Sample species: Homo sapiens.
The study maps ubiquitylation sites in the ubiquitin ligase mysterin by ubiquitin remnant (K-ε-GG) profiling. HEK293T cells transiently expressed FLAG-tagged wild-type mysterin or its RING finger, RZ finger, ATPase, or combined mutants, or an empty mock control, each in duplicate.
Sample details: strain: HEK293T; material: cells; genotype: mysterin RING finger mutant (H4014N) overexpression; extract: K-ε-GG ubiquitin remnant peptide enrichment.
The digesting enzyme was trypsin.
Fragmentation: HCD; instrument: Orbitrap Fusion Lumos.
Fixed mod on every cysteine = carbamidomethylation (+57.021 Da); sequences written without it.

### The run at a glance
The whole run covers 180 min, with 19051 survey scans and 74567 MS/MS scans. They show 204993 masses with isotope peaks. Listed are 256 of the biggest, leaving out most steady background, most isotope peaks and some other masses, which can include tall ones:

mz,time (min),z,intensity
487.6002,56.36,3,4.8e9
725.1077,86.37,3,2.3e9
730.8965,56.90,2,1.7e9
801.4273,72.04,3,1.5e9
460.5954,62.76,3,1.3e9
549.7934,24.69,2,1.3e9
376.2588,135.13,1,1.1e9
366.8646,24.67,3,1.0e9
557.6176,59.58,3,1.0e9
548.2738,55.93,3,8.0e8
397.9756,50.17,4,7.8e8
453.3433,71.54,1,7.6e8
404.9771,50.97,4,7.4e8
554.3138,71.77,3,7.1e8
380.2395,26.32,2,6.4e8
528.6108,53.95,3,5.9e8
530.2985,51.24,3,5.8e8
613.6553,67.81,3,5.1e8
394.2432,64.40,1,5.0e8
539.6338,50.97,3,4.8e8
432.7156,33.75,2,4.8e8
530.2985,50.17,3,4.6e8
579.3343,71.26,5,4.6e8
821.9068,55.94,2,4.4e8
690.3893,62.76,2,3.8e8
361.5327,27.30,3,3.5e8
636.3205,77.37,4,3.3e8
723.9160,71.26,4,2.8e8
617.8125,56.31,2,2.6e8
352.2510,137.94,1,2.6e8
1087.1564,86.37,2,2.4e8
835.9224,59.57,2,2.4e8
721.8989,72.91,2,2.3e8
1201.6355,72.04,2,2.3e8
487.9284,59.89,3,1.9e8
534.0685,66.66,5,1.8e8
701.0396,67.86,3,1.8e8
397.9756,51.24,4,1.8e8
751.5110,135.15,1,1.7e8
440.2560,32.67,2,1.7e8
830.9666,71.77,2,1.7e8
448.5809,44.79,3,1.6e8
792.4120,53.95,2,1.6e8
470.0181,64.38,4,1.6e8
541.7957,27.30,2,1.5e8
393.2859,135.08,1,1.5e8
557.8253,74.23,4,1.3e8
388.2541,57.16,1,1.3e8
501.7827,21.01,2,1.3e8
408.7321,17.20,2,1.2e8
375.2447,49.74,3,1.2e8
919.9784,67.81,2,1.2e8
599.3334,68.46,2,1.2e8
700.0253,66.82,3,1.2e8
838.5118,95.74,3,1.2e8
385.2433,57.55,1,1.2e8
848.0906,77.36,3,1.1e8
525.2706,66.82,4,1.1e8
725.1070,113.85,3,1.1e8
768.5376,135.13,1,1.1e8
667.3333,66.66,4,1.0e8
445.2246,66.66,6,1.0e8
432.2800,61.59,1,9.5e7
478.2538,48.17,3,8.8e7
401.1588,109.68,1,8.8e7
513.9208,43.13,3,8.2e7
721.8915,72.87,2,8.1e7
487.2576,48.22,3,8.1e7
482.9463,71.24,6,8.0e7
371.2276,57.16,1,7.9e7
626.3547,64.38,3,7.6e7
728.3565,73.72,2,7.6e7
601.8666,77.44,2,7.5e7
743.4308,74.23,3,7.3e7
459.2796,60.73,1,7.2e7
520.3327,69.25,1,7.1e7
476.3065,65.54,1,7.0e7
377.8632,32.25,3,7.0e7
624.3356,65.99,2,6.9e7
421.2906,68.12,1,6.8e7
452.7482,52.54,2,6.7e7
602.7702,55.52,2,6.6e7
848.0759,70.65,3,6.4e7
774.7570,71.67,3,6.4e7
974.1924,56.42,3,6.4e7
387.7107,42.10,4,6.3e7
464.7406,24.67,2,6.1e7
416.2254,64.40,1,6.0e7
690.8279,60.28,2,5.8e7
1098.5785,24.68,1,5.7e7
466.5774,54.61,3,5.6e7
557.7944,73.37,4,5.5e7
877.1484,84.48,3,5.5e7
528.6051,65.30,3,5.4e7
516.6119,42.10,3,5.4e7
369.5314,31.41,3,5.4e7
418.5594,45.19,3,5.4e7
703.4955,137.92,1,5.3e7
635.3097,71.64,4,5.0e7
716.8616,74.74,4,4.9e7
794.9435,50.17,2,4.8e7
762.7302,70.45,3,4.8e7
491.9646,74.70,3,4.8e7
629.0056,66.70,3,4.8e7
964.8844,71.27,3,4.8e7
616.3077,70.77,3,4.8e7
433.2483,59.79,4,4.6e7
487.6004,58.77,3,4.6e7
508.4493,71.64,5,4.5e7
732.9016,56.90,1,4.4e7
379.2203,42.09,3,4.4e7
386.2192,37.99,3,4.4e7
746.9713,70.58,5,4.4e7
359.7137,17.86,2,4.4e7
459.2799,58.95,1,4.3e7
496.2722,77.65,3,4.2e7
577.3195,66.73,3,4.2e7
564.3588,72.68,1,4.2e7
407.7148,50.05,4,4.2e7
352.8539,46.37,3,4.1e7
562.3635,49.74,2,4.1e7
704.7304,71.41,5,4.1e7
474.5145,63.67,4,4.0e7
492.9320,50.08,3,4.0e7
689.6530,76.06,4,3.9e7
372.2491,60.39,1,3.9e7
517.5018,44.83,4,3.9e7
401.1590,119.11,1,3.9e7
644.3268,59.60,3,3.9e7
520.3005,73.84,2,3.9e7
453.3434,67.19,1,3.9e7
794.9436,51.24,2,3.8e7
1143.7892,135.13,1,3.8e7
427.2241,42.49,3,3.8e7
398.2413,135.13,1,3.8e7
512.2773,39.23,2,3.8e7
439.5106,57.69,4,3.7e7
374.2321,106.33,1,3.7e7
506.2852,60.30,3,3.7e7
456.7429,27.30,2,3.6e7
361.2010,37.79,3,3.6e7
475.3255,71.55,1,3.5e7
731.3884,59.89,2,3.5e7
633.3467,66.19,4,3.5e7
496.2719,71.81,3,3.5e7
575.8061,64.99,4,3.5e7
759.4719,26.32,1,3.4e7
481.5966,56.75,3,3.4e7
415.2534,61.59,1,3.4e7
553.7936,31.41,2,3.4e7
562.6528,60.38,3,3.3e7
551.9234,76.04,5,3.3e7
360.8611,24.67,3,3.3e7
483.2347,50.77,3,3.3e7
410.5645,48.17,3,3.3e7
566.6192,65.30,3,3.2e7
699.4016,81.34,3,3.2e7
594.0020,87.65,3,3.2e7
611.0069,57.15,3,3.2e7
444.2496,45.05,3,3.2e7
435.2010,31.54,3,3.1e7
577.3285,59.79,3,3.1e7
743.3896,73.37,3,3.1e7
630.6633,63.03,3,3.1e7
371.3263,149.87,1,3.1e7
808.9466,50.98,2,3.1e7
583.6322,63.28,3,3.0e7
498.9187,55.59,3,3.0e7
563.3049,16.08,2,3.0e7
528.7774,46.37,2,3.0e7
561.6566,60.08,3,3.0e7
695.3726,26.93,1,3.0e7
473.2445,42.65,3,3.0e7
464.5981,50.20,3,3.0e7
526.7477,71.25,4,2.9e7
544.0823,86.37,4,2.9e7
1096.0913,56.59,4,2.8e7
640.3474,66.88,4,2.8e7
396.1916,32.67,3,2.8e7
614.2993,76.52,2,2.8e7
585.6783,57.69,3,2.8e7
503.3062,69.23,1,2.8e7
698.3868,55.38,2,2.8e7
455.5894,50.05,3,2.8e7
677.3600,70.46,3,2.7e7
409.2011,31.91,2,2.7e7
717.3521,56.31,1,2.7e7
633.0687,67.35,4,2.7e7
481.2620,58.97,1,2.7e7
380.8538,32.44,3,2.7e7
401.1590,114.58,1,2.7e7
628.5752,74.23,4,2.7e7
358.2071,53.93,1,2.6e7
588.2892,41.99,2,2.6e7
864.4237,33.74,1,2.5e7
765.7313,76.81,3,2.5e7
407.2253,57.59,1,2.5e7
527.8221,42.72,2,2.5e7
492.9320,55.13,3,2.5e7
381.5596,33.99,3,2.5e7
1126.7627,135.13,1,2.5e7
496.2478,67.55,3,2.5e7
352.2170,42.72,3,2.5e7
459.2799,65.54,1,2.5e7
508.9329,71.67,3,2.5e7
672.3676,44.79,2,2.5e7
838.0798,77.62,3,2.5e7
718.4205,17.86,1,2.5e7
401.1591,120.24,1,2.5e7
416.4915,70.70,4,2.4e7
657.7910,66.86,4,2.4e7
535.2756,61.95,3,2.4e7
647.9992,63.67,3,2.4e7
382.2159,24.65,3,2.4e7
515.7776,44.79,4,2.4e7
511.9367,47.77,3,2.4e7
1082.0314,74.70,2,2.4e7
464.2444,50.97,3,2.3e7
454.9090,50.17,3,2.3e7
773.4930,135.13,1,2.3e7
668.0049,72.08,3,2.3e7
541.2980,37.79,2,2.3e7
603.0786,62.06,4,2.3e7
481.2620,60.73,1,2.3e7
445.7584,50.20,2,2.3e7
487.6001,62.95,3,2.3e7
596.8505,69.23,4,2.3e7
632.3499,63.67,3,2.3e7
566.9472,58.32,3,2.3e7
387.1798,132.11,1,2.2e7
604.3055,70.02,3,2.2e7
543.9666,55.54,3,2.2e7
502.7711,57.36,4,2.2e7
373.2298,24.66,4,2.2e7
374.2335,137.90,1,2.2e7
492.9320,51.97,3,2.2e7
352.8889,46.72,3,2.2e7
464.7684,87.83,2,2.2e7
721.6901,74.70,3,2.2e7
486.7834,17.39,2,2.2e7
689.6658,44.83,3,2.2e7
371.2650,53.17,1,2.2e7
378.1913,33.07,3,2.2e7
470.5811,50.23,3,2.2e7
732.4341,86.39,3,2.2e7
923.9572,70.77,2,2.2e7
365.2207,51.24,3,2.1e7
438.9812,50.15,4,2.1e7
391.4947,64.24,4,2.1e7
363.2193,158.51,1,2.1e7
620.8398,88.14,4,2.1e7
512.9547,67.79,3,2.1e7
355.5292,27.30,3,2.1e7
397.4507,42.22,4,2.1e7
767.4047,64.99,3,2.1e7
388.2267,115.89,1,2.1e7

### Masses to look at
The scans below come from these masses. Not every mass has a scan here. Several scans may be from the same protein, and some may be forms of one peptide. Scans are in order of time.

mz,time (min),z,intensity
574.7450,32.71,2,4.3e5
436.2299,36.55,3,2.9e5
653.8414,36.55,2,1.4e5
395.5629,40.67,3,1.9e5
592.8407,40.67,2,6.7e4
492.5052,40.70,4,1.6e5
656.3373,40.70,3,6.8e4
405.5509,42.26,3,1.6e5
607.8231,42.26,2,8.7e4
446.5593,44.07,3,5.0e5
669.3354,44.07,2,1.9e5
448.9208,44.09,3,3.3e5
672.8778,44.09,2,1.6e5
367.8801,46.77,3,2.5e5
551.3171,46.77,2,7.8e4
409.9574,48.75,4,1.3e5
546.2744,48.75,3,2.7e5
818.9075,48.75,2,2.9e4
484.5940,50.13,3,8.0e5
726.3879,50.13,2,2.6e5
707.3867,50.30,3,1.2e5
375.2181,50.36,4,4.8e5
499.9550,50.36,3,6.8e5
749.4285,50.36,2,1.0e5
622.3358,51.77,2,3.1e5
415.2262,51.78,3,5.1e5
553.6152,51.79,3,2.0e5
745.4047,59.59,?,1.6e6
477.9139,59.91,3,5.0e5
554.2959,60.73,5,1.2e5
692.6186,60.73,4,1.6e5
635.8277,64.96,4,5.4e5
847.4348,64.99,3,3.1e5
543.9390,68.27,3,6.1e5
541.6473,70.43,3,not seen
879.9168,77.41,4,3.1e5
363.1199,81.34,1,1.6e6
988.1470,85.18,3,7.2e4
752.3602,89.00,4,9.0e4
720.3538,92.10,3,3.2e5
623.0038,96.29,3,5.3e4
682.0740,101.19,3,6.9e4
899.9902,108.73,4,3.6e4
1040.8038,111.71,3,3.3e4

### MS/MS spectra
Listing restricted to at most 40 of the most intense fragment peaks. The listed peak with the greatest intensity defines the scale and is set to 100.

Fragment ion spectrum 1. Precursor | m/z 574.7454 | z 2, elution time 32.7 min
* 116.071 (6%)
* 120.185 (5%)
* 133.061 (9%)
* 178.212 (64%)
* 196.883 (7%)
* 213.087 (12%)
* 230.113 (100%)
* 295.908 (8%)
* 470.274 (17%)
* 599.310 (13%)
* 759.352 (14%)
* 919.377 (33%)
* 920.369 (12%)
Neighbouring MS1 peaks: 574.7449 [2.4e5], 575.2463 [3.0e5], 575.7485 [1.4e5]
Candidate sequences:
1) K[GG]GAVECCPN 99%
Source protein: DnaJ homolog subfamily A member 1 (DNAJA1, P31689)
Fragment ions: 133.061 (y1), 213.087 (y2-NH3), 230.113 (y2), 470.274 (b4), 599.310 (b5), 759.352 (b6), 919.377 (b7)

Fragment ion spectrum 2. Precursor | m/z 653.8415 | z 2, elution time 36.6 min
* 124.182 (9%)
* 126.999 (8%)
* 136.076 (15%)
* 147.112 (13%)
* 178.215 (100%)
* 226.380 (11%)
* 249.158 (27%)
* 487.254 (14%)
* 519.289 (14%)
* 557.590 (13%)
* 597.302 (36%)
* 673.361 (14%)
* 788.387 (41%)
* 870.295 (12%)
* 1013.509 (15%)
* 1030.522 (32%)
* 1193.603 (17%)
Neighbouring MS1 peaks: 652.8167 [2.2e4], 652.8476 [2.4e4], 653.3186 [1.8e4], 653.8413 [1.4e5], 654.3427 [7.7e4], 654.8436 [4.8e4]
Candidate sequences:
1) LYK[GG]DNQGNLK 99%
Source protein: 17S U2 SnRNP complex component HTATSF1 (HTATSF1, O43719)
Fragment ions: 136.076 (Y immonium), 147.112 (y1), 249.158 (a2), 519.289 (b3), 597.302 (y9++), 673.361 (y6), 788.387 (y7), 1013.509 (y8-NH3), 1030.522 (y8), 1193.603 (y9)

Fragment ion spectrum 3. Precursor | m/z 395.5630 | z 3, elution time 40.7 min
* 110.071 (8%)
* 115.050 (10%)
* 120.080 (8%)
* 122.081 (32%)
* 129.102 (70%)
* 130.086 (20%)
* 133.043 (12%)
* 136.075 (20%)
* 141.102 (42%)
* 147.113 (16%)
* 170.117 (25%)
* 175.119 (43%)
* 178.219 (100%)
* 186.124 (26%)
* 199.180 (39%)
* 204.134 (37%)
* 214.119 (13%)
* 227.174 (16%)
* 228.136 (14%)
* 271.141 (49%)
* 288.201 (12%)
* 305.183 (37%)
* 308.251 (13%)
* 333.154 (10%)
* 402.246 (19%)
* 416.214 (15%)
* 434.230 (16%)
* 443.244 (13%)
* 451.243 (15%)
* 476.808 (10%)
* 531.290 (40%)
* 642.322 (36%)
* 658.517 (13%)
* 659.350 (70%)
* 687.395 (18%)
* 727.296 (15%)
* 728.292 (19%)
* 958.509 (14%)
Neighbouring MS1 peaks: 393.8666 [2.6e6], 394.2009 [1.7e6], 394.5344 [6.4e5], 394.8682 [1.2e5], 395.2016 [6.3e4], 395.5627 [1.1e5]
Candidate sequences:
1) ILGK[GG]QENIR 99%
Source protein: Peptidylprolyl isomerase domain and WD repeat-containing protein 1 (PPWD1, Q96BP3)
Fragment ions: 175.119 (y1), 199.180 (a2), 227.174 (b2), 288.201 (y2), 402.246 (y3), 451.243 (y6++), 531.290 (y4), 642.322 (y5-NH3), 659.350 (y5), 958.509 (y7)

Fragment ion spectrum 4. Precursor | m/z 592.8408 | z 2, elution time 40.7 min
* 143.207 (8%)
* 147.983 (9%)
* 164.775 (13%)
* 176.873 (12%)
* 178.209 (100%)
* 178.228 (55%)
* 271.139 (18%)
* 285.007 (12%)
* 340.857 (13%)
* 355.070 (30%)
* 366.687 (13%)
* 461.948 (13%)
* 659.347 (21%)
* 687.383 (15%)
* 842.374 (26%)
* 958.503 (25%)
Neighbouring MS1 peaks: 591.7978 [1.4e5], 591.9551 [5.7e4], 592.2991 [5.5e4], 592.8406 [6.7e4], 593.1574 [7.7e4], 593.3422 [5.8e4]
Candidate sequences:
1) ILGK[GG]QENIR 90%
Source protein: Peptidylprolyl isomerase domain and WD repeat-containing protein 1 (PPWD1, Q96BP3)
Fragment ions: 659.347 (y5), 958.503 (y7)

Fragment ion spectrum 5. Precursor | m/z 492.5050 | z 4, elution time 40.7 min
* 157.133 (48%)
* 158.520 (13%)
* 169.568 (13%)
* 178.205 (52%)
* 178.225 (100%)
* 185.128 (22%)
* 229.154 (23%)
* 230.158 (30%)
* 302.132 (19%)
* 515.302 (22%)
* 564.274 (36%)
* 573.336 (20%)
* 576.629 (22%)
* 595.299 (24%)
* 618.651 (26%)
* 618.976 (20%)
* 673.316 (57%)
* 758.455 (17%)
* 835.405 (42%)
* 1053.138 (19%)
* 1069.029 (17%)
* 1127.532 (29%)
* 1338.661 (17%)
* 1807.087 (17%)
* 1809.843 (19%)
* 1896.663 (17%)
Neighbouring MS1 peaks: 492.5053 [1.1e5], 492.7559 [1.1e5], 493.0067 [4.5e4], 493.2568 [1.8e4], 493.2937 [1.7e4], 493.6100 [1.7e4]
Candidate sequences:
1) LALK[GG]YHPDKNPNEGEK 90%
Source protein: DnaJ homolog subfamily A member 1 (DNAJA1, P31689)
Fragment ions: 157.133 (a2), 185.128 (b2), 564.274 (y10++), 618.651 (y15+++), 673.316 (y6), 835.405 (y13++), 1127.532 (y10)

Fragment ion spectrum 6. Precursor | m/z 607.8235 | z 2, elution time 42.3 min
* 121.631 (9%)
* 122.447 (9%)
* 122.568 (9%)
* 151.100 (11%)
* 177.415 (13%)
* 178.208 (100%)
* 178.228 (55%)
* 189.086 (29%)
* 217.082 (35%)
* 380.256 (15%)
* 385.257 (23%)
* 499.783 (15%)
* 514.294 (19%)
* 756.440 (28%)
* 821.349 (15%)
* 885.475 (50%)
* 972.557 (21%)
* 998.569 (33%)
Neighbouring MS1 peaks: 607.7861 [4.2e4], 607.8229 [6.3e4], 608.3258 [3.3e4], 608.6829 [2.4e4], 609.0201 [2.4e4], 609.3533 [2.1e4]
Candidate sequences:
1) SELEK[GG]EPLR 99%
Source protein: Pleckstrin homology domain-containing family A member 1 (PLEKHA1, Q9HB21)
Fragment ions: 189.086 (a2), 217.082 (b2), 385.257 (y3), 499.783 (y7++), 514.294 (y4), 756.440 (y5), 885.475 (y6), 998.569 (y7)

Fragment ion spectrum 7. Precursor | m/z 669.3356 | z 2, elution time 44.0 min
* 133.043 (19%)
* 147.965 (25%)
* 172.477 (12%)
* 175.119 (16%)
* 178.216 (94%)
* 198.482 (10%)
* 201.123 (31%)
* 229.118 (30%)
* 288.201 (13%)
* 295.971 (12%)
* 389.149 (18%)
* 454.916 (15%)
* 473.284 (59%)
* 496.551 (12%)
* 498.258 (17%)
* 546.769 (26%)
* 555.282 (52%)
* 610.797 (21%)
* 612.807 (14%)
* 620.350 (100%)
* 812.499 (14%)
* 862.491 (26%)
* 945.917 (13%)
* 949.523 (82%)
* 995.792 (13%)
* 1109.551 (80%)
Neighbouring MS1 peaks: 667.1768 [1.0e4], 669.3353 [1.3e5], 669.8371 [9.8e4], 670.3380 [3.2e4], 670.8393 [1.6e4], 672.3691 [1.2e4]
Candidate sequences:
1) VECSK[GG]FGQIR 99%
Source protein: 17S U2 SnRNP complex component HTATSF1 (HTATSF1, O43719)
Fragment ions: 133.043 (C(cam) immonium), 175.119 (y1), 201.123 (a2), 229.118 (b2), 288.201 (y2), 389.149 (b3), 473.284 (y4), 546.769 (y8-NH3++), 555.282 (y8++), 610.797 (y9-H2O++), 620.350 (y5), 862.491 (y6), 949.523 (y7), 1109.551 (y8)

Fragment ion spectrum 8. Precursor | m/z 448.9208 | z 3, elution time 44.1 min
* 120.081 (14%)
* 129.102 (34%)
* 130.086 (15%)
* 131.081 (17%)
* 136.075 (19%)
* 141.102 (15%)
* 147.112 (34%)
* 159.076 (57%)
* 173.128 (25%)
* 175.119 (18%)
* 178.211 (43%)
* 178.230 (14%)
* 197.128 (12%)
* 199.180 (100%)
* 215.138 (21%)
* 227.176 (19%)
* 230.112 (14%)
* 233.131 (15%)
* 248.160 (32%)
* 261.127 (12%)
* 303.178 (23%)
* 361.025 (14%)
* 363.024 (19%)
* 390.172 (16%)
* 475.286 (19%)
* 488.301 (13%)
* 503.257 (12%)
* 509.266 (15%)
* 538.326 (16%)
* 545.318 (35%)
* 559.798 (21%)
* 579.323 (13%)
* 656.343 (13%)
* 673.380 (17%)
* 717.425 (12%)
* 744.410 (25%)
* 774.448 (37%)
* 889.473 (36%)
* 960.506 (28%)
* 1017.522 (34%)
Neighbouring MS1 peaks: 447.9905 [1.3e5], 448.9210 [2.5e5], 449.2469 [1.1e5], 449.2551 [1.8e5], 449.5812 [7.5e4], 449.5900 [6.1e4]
Candidate sequences:
1) ILTGADGK[GG]NLTK 99%
Source protein: Kinetochore protein Nuf2 (NUF2, Q9BZD4)
Fragment ions: 129.102 (y1-H2O), 130.086 (y1-NH3), 131.081 (int TG-CO), 147.112 (y1), 159.076 (int TG), 197.128 (int LT-H2O), 199.180 (a2), 215.138 (int LT), 227.176 (b2), 230.112 (int TGA), 248.160 (y2), 475.286 (y4), 509.266 (y9++), 559.798 (y10++), 717.425 (y5), 774.448 (y6), 889.473 (y7), 960.506 (y8), 1017.522 (y9)

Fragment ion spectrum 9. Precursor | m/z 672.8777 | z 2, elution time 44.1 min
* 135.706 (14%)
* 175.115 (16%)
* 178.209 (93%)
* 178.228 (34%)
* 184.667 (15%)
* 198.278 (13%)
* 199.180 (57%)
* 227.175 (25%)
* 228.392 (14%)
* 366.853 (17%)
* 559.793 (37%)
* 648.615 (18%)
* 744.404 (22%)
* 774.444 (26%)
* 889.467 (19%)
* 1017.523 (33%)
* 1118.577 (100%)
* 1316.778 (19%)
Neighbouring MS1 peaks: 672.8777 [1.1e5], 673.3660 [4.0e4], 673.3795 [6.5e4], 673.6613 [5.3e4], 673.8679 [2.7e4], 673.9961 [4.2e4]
Same neutral mass as scan 8, in a different charge state and at about the same time. Recurring here: that scan's b2, y6, y7, y9 and y10++.
Candidate sequences:
1) ILTGADGK[GG]NLTK 70%
2) ILTGADGKNLTK[GG] 20%
Source protein: Kinetochore protein Nuf2 (NUF2, Q9BZD4)
Fragment ions for the leading candidate: 199.180 (a2), 227.175 (b2), 559.793 (y10++), 774.444 (y6), 889.467 (y7), 1017.523 (y9), 1118.577 (y10)

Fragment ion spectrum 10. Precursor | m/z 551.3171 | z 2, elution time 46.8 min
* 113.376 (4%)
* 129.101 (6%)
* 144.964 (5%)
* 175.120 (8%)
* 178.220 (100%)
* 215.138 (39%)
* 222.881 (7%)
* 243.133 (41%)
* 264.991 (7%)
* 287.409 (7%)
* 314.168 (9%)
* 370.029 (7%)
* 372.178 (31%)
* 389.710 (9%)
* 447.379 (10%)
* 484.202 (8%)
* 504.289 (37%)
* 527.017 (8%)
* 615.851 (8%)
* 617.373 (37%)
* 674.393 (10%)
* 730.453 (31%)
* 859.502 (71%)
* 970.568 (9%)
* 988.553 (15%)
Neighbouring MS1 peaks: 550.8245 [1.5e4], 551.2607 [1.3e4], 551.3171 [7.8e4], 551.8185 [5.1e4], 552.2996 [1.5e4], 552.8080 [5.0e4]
Candidate sequences:
1) LEELLSK[GG]R 99%
Source protein: Intraflagellar transport protein 56 (IFT56, A0AVF1)
Fragment ions: 175.120 (y1), 215.138 (a2), 243.133 (b2), 372.178 (b3), 504.289 (y3), 617.373 (y4), 730.453 (y5), 859.502 (y6), 988.553 (y7)

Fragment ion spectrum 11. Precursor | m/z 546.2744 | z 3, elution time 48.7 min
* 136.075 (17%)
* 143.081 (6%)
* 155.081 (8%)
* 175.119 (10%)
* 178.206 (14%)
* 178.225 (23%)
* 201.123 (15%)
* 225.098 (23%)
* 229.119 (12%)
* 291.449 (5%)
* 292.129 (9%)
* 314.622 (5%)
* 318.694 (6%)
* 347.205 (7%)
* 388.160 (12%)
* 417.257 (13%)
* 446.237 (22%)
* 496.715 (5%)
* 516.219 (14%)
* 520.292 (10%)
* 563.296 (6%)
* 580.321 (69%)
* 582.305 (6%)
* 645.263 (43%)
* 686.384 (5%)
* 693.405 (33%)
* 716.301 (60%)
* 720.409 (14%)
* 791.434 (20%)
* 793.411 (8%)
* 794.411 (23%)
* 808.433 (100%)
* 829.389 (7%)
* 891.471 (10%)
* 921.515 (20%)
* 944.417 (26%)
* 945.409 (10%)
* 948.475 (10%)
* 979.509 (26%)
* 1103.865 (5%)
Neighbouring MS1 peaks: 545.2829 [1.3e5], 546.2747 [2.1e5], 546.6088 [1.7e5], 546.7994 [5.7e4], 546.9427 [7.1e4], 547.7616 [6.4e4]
Candidate sequences:
1) SHYQEAIDIYK[GG]R 99%
Source protein: Intraflagellar transport protein 56 (IFT56, A0AVF1)
Fragment ions: 136.075 (Y immonium), 175.119 (y1), 201.123 (int ID-CO), 225.098 (b2), 229.119 (int ID), 292.129 (int YQ), 314.622 (b5-NH3++), 347.205 (y4++), 388.160 (b3), 417.257 (y2), 516.219 (b4), 563.296 (y3-NH3), 580.321 (y3), 645.263 (b5), 693.405 (y4), 716.301 (b6), 808.433 (y5), 829.389 (b7), 921.515 (y6), 944.417 (b8)

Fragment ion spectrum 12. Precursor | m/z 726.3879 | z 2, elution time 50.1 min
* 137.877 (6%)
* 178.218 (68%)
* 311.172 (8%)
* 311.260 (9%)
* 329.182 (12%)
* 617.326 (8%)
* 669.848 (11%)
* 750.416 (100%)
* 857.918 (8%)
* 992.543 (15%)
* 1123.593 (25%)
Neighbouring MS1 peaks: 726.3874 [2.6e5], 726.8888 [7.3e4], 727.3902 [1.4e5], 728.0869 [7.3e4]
Candidate sequences:
1) LSQMK[GG]PTYLTR 90%
Source protein: Kelch-like protein 11 (KLHL11, Q9NVR0)
Fragment ions: 311.172 (b3-H2O), 329.182 (b3), 617.326 (y9-H2O++), 669.848 (y10++), 750.416 (y6), 992.543 (y7), 1123.593 (y8)

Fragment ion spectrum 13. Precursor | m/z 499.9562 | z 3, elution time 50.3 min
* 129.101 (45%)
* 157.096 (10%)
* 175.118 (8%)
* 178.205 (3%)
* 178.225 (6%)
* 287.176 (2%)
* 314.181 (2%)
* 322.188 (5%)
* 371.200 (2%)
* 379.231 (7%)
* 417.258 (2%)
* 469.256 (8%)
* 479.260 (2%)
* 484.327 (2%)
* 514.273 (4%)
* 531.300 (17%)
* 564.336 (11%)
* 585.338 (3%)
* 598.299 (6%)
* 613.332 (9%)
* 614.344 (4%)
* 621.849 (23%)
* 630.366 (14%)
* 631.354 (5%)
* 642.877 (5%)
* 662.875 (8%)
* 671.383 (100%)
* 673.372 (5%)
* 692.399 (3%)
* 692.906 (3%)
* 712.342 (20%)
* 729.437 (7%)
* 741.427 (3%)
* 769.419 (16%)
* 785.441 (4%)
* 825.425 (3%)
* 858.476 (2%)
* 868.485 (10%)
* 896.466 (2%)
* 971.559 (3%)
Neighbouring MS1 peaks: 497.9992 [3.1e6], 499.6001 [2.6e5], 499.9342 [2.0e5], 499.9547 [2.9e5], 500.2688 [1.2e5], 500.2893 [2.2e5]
Candidate sequences:
1) GVVDRLEVVNK[GG]R 99%
Source protein: Mitochondrial inner membrane m-AAA protease component AFG3L2 (AFG3L2, Q9Y4W6)
Fragment ions: 129.101 (a2), 157.096 (b2), 175.118 (y1), 417.258 (y2), 514.273 (y3-NH3), 531.300 (y3), 564.336 (y8++), 613.332 (y4-NH3), 621.849 (y9++), 630.366 (y4), 662.875 (y10-NH3++), 671.383 (y10++), 729.437 (y5), 741.427 (a7), 769.419 (b7), 858.476 (y6), 868.485 (b8), 971.559 (y7)

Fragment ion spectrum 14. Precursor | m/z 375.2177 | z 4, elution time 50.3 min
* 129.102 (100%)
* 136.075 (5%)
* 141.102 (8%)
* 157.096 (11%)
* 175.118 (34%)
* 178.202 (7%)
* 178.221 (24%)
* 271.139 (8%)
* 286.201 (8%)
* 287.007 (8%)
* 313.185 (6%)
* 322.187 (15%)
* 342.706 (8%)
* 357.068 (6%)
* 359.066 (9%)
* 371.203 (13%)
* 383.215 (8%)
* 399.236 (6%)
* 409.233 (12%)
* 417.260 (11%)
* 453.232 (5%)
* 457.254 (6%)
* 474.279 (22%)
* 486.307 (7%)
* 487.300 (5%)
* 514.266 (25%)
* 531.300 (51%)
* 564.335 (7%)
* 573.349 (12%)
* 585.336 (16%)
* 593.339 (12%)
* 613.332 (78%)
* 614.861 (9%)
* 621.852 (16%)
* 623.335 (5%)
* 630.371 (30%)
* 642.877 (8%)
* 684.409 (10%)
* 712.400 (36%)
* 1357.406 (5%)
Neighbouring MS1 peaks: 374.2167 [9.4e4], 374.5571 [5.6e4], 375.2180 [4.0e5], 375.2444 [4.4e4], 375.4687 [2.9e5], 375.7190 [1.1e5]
The same neutral mass as scan 13, at another charge and at about the same time. The peaks in common include scan 13's b2, y1, y2, y3, y4, y8++ and y9++.
Candidate sequences:
1) GVVDRLEVVNK[GG]R 99%
Source protein: Mitochondrial inner membrane m-AAA protease component AFG3L2 (AFG3L2, Q9Y4W6)
Fragment ions: 129.102 (a2), 157.096 (b2), 175.118 (y1), 313.185 (int VVN), 371.203 (int VDR), 399.236 (int RLE), 417.260 (y2), 514.266 (y3-NH3), 531.300 (y3), 564.335 (y8++), 613.332 (y4-NH3), 621.852 (y9++), 630.371 (y4), 712.400 (y5-NH3)

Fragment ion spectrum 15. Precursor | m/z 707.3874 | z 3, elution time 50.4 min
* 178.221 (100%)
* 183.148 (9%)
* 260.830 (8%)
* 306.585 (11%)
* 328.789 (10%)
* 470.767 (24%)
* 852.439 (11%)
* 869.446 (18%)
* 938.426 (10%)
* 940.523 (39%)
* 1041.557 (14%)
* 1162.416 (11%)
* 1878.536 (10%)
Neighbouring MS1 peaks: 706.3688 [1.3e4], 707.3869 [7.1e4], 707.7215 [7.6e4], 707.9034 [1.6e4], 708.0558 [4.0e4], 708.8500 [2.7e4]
Candidate sequences:
1) LK[GG]EQGQAPITPQQGQALAK 60%
Source protein: Rho-related GTP-binding protein RhoG (RHOG, P84095), if the peptide is right
Fragment ions: 470.767 (y9++), 869.446 (b7), 940.523 (y9), 1041.557 (y10)

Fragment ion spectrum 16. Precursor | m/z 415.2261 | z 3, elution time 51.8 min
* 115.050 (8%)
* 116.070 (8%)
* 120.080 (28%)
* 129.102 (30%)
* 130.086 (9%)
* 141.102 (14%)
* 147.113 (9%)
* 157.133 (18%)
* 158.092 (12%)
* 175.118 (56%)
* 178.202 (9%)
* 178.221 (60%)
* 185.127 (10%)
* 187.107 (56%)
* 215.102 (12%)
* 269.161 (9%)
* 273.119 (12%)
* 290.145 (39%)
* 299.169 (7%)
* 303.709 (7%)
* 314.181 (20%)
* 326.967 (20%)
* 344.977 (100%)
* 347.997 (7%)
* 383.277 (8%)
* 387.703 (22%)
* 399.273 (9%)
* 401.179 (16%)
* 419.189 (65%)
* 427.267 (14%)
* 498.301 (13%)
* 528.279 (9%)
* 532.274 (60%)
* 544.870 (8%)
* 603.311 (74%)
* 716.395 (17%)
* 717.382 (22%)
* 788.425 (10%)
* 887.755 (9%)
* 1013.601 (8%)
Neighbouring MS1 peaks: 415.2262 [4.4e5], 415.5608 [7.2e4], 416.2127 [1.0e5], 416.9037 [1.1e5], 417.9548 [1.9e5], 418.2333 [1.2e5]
Candidate sequences:
1) DVK[GG]ALAIEDR 99%
Source protein: Kelch-like protein 11 (KLHL11, Q9NVR0)
Fragment ions: 157.133 (int AL-CO), 158.092 (y1-NH3), 175.118 (y1), 185.127 (int AL), 187.107 (a2), 215.102 (b2), 273.119 (y2-NH3), 290.145 (y2), 314.181 (int K[GG]A), 401.179 (y3-H2O), 419.189 (y3), 427.267 (int K[GG]AL), 498.301 (int K[GG]ALA), 528.279 (b4), 532.274 (y4), 603.311 (y5), 716.395 (y6)

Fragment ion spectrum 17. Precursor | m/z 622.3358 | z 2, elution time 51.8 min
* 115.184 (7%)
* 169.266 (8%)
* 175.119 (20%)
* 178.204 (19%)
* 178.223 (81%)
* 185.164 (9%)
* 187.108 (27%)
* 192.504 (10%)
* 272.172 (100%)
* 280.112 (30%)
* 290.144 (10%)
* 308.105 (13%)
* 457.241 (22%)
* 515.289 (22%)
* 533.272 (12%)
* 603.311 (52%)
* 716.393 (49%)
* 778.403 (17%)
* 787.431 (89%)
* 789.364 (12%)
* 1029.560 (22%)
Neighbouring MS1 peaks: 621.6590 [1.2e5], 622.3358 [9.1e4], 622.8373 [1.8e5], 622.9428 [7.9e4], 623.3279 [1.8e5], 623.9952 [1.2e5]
The same neutral mass as scan 16, in a different charge state and at about the same time. Shared peaks include that scan's y1, y2, y5 and y6.
Candidate sequences:
1) DVK[GG]ALAIEDR 99%
Source protein: Kelch-like protein 11 (KLHL11, Q9NVR0)
Fragment ions: 175.119 (y1), 187.108 (a2), 290.144 (y2), 457.241 (b3), 515.289 (y8++), 603.311 (y5), 716.393 (y6), 787.431 (y7), 1029.560 (y8)

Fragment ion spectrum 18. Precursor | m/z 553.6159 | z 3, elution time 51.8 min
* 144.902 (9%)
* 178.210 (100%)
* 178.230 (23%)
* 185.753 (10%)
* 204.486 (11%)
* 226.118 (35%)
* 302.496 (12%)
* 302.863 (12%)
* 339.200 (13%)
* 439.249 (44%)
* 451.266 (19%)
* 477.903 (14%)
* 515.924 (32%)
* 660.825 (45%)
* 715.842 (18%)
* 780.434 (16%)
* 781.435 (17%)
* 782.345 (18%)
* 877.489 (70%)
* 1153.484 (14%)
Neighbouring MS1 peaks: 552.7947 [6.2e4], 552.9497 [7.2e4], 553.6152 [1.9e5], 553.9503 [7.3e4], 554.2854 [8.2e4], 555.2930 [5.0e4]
Candidate sequences:
1) LPQPEGCPSK[GG]LYR 90%
Source protein: Inactive tyrosine-protein kinase 7 (PTK7, Q13308)
Fragment ions: 226.118 (int PQ), 339.200 (b3), 439.249 (y6++), 451.266 (y3), 660.825 (y10++), 715.842 (y11-H2O++), 780.434 (y5), 782.345 (b7), 877.489 (y6)

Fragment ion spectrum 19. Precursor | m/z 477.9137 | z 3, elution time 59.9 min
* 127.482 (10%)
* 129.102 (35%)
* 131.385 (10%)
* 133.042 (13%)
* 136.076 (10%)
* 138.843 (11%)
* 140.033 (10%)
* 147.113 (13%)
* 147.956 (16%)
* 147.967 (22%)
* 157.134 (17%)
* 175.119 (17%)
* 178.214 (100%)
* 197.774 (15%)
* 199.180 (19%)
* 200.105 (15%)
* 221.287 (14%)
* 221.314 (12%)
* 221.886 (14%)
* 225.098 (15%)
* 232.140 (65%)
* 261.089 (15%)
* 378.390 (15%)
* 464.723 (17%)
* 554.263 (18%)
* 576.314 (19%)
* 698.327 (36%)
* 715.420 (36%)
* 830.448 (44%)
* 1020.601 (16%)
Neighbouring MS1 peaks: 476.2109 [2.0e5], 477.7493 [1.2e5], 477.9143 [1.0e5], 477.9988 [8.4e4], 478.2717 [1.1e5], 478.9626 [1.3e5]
Candidate sequences: no peptide assigned

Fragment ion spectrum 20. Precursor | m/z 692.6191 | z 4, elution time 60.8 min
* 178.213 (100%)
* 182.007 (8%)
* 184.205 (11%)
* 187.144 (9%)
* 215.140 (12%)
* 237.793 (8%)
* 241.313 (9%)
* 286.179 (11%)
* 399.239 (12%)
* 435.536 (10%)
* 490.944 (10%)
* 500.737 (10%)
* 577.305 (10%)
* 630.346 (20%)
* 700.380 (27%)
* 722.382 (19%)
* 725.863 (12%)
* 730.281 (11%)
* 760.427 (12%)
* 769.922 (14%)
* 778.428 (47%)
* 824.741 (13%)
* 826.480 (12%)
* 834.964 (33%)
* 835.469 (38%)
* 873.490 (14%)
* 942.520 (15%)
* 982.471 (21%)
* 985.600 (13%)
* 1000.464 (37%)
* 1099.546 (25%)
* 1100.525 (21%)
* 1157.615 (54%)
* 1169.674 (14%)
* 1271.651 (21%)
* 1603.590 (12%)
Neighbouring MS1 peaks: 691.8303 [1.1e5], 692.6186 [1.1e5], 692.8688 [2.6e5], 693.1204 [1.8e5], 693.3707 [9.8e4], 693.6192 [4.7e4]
Candidate sequences:
1) VKETTYYDVLGVKPNATQEELK[GG]K 40%
2) VKETTYYDVLGVK[GG]PNATQEELKK 35%
3) VKETTYYDVLGVKPNATQEELKK[GG] 15%
Source protein: DnaJ homolog subfamily A member 1 (DNAJA1, P31689)
Fragment ions for the leading candidate: 500.737 (b8++), 700.380 (y11++), 722.382 (b6), 760.427 (y5), 769.922 (y13-NH3++), 778.428 (y13++), 834.964 (y14++), 835.469 (y14++ 13C), 982.471 (b8-H2O), 1000.464 (b8), 1099.546 (b9), 1271.651 (y10)

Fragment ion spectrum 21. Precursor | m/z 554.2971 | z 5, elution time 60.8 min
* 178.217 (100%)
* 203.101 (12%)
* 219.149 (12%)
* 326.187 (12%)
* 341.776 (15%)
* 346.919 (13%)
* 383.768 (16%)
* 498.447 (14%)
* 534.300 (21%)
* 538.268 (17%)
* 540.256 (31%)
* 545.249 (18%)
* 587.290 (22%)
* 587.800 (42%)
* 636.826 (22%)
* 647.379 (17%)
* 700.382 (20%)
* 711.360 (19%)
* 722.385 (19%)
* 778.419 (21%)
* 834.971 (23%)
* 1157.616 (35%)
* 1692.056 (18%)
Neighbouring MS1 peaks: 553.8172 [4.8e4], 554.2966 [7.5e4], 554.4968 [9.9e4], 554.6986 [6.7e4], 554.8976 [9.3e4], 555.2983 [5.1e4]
Candidate sequences:
1) VKETTYYDVLGVK[GG]PNATQEELKK 60%
Source protein: DnaJ homolog subfamily A member 1 (DNAJA1, P31689), if the peptide is right
Fragment ions: 700.382 (y11++), 722.385 (b6), 778.419 (y13++), 834.971 (y14++), 1157.616 (y10)

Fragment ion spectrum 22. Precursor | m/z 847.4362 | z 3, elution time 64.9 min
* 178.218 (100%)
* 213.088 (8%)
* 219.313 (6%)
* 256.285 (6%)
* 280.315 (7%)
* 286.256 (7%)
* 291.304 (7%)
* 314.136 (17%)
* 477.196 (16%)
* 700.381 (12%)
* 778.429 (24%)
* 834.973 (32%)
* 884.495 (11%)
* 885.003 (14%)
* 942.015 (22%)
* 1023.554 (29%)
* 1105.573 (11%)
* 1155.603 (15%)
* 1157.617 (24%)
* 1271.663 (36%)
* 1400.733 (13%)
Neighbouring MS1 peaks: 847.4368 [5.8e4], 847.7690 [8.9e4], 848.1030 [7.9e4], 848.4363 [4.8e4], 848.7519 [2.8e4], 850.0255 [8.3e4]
Candidate sequences:
1) ETTYYDVLGVKPNATQEELK[GG]K 65%
2) ETTYYDVLGVK[GG]PNATQEELKK 20%
3) ETTYYDVLGVKPNATQEELKK[GG] 5%
Source protein: DnaJ homolog subfamily A member 1 (DNAJA1, P31689)
Fragment ions for the leading candidate: 213.088 (b2-H2O), 314.136 (b3-H2O), 477.196 (b4-H2O), 700.381 (y11++), 778.429 (y13++), 834.973 (y14++), 884.495 (y15++), 885.003 (y15++ 13C), 942.015 (y16++), 1023.554 (y17++), 1155.603 (y19++), 1271.663 (y10)

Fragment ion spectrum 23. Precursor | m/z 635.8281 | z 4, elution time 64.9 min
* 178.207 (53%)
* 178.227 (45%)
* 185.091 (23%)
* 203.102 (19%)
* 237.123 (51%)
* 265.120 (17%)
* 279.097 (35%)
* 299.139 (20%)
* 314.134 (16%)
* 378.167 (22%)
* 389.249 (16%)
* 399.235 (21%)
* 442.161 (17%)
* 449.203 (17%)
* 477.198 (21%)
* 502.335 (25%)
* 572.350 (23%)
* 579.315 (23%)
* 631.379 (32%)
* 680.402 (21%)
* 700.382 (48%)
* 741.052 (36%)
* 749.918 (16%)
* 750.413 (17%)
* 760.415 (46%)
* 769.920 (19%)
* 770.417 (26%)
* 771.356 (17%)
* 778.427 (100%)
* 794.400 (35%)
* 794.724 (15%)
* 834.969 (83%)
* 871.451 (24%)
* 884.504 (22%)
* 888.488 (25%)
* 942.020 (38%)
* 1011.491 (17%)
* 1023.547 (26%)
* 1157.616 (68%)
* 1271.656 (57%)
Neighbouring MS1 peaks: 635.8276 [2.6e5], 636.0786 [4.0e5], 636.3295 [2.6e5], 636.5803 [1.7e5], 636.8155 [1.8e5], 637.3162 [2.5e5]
Candidate sequences:
1) ETTYYDVLGVKPNATQEELK[GG]K 95%
Source protein: DnaJ homolog subfamily A member 1 (DNAJA1, P31689)
Fragment ions: 203.102 (a2), 237.123 (int TY-CO), 265.120 (int TY), 279.097 (int YD), 314.134 (b3-H2O), 378.167 (int YDV), 389.249 (y2), 442.161 (int YYD), 477.198 (b4-H2O), 502.335 (y3), 631.379 (y4), 700.382 (y11++), 749.918 (y12++), 750.413 (y12++ 13C), 760.415 (y5), 769.920 (y13-NH3++), 770.417 (y13-NH3++ 13C), 778.427 (y13++), 834.969 (y14++), 871.451 (y6-NH3), 884.504 (y15++), 888.488 (y6), 942.020 (y16++), 1023.547 (y17++), 1271.656 (y10)

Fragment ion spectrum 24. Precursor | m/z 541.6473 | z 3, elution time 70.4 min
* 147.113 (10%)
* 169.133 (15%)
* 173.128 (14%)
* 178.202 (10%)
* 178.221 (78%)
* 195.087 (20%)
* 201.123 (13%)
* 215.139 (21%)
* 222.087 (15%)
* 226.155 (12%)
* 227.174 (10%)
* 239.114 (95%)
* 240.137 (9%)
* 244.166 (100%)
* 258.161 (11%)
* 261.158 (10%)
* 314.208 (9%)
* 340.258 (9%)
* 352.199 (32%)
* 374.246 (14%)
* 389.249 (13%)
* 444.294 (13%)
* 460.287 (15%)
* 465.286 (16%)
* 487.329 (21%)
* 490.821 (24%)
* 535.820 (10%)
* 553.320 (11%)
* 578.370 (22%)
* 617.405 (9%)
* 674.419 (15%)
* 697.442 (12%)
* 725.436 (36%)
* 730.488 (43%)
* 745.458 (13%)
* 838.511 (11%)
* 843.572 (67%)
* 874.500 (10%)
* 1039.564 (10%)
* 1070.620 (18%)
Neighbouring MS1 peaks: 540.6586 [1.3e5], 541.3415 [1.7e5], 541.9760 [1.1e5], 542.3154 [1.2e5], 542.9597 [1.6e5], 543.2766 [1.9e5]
Candidate sequences:
1) WVGPLPVEATLAK[GG]K 85%
Source protein: Peptidylprolyl isomerase domain and WD repeat-containing protein 1 (PPWD1, Q96BP3)
Fragment ions: 147.113 (y1), 258.161 (a2), 389.249 (y2), 460.287 (y3), 674.419 (y5), 745.458 (y6), 874.500 (y7), 1070.620 (y9)

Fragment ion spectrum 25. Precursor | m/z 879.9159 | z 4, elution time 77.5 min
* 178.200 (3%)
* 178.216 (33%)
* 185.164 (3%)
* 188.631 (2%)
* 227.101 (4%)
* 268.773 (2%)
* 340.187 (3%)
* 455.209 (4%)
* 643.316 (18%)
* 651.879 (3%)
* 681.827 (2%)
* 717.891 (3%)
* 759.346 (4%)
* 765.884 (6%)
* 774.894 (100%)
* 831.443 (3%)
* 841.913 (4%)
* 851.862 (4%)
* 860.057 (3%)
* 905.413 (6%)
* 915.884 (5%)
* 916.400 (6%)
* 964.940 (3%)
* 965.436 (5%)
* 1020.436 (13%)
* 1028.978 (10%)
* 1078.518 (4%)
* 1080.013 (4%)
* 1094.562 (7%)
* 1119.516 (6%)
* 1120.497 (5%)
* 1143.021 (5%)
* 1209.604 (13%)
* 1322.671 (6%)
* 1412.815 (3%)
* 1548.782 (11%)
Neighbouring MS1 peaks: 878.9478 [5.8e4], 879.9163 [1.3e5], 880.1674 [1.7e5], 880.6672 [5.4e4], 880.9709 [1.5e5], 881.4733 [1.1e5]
Candidate sequences:
1) LLPERK[GG]EVEETDEMDQVELVDFDPNQER 90%
Source protein: DnaJ homolog subfamily A member 1 (DNAJA1, P31689)
Fragment ions: 340.187 (int LPE), 643.316 (y5), 841.913 (b13++), 905.413 (y7), 964.940 (b15++), 965.436 (b15++ 13C), 1020.436 (y8), 1028.978 (b16++), 1078.518 (b17++), 1119.516 (y9), 1143.021 (b18++)

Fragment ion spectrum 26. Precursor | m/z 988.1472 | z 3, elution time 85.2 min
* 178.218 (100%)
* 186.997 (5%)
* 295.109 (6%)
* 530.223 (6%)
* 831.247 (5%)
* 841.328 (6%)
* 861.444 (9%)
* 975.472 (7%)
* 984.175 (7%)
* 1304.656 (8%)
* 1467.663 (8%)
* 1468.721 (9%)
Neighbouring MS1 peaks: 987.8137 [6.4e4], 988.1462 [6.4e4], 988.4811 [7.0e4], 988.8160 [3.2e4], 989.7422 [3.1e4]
Candidate sequences:
1) QYEAYVQALEGK[GG]YTDLNSNDVTGLR as its M+1 isotope 60%
Source protein: Pre-mRNA-splicing regulator WTAP (WTAP, Q15007), if the peptide is right
Fragment ions: 861.444 (y8), 975.472 (y9), 1304.656 (y12)

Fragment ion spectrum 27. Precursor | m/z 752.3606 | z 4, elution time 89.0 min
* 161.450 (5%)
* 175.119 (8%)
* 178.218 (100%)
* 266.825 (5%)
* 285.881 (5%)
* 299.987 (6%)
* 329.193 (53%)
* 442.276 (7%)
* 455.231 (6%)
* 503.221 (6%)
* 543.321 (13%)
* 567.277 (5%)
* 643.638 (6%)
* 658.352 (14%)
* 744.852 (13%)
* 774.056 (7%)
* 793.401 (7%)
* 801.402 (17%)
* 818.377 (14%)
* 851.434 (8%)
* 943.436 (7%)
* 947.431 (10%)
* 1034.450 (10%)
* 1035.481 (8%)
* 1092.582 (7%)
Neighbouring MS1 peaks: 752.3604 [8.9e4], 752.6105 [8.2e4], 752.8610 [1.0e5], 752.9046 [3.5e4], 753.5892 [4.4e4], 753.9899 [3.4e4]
Candidate sequences:
1) DHMK[GG]IAQQFFQLVGGSASECDTIPGR 90%
Source protein: Intraflagellar transport protein 56 (IFT56, A0AVF1)
Fragment ions: 175.119 (y1), 329.193 (y3), 442.276 (y4), 543.321 (y5), 658.352 (y6), 744.852 (b11++), 801.402 (b12++), 818.377 (y7), 947.431 (y8), 1034.450 (y9)

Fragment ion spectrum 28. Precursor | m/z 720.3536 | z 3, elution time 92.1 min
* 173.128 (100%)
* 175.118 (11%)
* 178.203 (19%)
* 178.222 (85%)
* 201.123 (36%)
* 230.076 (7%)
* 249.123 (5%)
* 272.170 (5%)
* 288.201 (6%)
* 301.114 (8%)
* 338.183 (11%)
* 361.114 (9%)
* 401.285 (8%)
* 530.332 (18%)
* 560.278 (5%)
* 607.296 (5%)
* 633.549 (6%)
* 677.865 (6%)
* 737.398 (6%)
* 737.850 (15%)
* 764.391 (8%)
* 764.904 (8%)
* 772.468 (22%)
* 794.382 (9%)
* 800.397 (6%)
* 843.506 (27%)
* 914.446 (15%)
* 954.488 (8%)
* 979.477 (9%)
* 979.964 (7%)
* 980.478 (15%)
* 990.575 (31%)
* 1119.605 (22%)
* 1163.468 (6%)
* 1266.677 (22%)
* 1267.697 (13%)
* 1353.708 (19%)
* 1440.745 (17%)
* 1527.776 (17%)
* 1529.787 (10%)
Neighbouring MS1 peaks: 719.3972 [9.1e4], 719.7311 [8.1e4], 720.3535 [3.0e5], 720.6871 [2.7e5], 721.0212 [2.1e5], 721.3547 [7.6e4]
Candidate sequences:
1) SLMDNASSSFEFAK[GG]ELIR 99%
Source protein: Intraflagellar transport protein 56 (IFT56, A0AVF1)
Fragment ions: 173.128 (a2), 175.118 (y1), 201.123 (b2), 230.076 (int DN), 288.201 (y2), 301.114 (int DNA), 361.114 (int MDN), 401.285 (y3), 530.332 (y4), 764.391 (y12++), 772.468 (y5), 843.506 (y6), 914.446 (y15++), 979.964 (y16++), 990.575 (y7), 1119.605 (y8), 1266.677 (y9), 1353.708 (y10), 1440.745 (y11), 1527.776 (y12)

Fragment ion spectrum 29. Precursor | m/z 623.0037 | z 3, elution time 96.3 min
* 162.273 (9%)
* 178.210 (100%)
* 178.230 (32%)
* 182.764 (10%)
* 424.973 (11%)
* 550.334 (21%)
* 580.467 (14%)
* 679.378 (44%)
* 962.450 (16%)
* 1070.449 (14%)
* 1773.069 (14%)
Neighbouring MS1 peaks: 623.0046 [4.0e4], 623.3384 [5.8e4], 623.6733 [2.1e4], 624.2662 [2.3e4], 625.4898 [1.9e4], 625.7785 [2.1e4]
Candidate sequences:
1) TK[GG]QDFIDLIEVIYR 60%
Source protein: Thioredoxin-like protein 4B (TXNL4B, Q9NX01), if the peptide is right
Fragment ions: 550.334 (y4), 679.378 (y5), 962.450 (b7)

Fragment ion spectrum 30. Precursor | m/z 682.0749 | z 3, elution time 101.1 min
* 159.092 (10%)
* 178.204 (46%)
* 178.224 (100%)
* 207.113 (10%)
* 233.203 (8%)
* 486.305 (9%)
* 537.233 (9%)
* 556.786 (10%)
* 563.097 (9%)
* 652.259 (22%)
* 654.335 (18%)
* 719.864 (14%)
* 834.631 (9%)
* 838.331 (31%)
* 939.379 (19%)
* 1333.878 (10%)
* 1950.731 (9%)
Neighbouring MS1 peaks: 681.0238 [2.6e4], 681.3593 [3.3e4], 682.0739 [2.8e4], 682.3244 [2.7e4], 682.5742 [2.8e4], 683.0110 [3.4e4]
Candidate sequences: no confident match

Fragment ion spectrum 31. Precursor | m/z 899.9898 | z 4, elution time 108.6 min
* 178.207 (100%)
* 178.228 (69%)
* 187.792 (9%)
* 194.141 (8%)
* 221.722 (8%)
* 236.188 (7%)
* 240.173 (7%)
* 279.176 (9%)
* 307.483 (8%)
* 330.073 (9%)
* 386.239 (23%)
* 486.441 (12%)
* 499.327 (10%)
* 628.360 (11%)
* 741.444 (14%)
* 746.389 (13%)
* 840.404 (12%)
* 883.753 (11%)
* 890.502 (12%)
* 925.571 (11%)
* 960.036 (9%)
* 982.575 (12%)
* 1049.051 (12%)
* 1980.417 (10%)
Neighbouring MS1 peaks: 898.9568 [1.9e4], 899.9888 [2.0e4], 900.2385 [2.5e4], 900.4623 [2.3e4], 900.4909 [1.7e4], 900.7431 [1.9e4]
Candidate sequences: none found

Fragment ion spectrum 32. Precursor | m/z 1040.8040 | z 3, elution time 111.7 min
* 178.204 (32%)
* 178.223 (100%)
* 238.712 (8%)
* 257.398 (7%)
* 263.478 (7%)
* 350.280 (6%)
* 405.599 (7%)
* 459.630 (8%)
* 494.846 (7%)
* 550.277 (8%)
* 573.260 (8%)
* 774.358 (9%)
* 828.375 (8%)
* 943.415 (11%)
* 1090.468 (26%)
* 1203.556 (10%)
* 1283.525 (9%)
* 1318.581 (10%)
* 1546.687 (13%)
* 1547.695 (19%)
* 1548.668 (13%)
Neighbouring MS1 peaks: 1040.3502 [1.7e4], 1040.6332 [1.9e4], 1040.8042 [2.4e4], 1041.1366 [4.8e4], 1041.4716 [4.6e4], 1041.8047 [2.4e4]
Candidate sequences:
1) GGEQAIK[GG]EGGAGGGFGSPMDIFDMFFGGGGR 60%
Source protein: DnaJ homolog subfamily A member 1 (DNAJA1, P31689), if the peptide is right
Fragment ions: 550.277 (y6), 828.375 (y8), 943.415 (y9), 1090.468 (y10), 1203.556 (y11), 1318.581 (y12), 1546.687 (y14), 1547.695 (y14 13C)

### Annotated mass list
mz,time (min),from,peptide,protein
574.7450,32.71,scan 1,K[GG]GAVECCPN,DNAJA1
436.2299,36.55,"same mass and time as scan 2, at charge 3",LYK[GG]DNQGNLK,HTATSF1
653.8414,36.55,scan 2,LYK[GG]DNQGNLK,HTATSF1
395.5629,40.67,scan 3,ILGK[GG]QENIR,PPWD1
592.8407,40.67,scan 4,ILGK[GG]QENIR,PPWD1
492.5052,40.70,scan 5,LALK[GG]YHPDKNPNEGEK,DNAJA1
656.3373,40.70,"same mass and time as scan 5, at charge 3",LALK[GG]YHPDKNPNEGEK,DNAJA1
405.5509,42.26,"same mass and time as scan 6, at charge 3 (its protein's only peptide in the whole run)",SELEK[GG]EPLR,PLEKHA1 (rests on one peptide)
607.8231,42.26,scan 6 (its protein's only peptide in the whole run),SELEK[GG]EPLR,PLEKHA1 (rests on one peptide)
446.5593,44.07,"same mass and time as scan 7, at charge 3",VECSK[GG]FGQIR,HTATSF1
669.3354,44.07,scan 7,VECSK[GG]FGQIR,HTATSF1
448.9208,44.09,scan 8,ILTGADGK[GG]NLTK,NUF2
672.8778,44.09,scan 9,ILTGADGK[GG]NLTK (site uncertain),NUF2
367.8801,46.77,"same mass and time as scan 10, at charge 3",LEELLSK[GG]R,IFT56
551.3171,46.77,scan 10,LEELLSK[GG]R,IFT56
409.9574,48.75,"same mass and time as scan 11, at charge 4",SHYQEAIDIYK[GG]R,IFT56
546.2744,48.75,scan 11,SHYQEAIDIYK[GG]R,IFT56
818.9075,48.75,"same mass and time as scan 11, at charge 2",SHYQEAIDIYK[GG]R,IFT56
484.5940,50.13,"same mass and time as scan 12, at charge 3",LSQMK[GG]PTYLTR,KLHL11
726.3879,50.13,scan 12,LSQMK[GG]PTYLTR,KLHL11
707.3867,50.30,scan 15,LK[GG]EQGQAPITPQQGQALAK (uncertain),"RHOG, if the peptide is right"
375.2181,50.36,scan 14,GVVDRLEVVNK[GG]R,AFG3L2
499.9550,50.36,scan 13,GVVDRLEVVNK[GG]R,AFG3L2
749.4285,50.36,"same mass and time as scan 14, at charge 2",GVVDRLEVVNK[GG]R,AFG3L2
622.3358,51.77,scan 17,DVK[GG]ALAIEDR,KLHL11
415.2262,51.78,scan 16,DVK[GG]ALAIEDR,KLHL11
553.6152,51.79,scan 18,LPQPEGCPSK[GG]LYR,PTK7
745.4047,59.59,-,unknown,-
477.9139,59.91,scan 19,unknown,-
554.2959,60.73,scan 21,VKETTYYDVLGVK[GG]PNATQEELKK (uncertain),"DNAJA1, if the peptide is right"
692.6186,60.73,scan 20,VKETTYYDVLGVKPNATQEELK[GG]K (site uncertain),DNAJA1
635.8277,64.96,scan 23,ETTYYDVLGVKPNATQEELK[GG]K,DNAJA1
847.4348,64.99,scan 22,ETTYYDVLGVKPNATQEELK[GG]K (site uncertain),DNAJA1
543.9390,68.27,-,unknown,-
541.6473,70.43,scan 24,WVGPLPVEATLAK[GG]K,PPWD1
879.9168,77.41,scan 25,LLPERK[GG]EVEETDEMDQVELVDFDPNQER,DNAJA1
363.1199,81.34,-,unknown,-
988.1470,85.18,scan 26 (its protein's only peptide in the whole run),QYEAYVQALEGK[GG]YTDLNSNDVTGLR as its M+1 isotope (uncertain),"WTAP, if the peptide is right (rests on one peptide)"
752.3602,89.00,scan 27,DHMK[GG]IAQQFFQLVGGSASECDTIPGR,IFT56
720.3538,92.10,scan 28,SLMDNASSSFEFAK[GG]ELIR,IFT56
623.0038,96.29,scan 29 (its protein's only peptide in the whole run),TK[GG]QDFIDLIEVIYR (uncertain),"TXNL4B, if the peptide is right (rests on one peptide)"
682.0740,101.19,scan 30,unknown,-
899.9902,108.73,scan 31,unknown,-
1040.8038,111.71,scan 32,GGEQAIK[GG]EGGAGGGFGSPMDIFDMFFGGGGR (uncertain),"DNAJA1, if the peptide is right"

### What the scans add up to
- Scans 1, 5, 20, 22, 23 and 25: 5 peptides of DnaJ homolog subfamily A member 1 (DNAJA1, P31689). These scans cover residues 2-24, 29-44, 144-152 and 345-372 of its 397 residues. Scans 21 and 32 may belong here too.
- Scans 2 and 7: 2 peptides of 17S U2 SnRNP complex component HTATSF1 (HTATSF1, O43719). These scans cover residues 172-181 and 293-302 of its 755 residues.
- Scans 3, 4 and 24: 2 peptides of Peptidylprolyl isomerase domain and WD repeat-containing protein 1 (PPWD1, Q96BP3). These scans cover residues 50-63 and 391-399 of its 646 residues.
- Scans 10, 11, 27 and 28: 4 peptides of Intraflagellar transport protein 56 (IFT56, A0AVF1). These scans cover residues 30-37, 165-176, 244-261 and 337-362 of its 554 residues.
- Scans 12, 16 and 17: 2 peptides of Kelch-like protein 11 (KLHL11, Q9NVR0). These scans cover residues 294-304 and 493-502 of its 708 residues.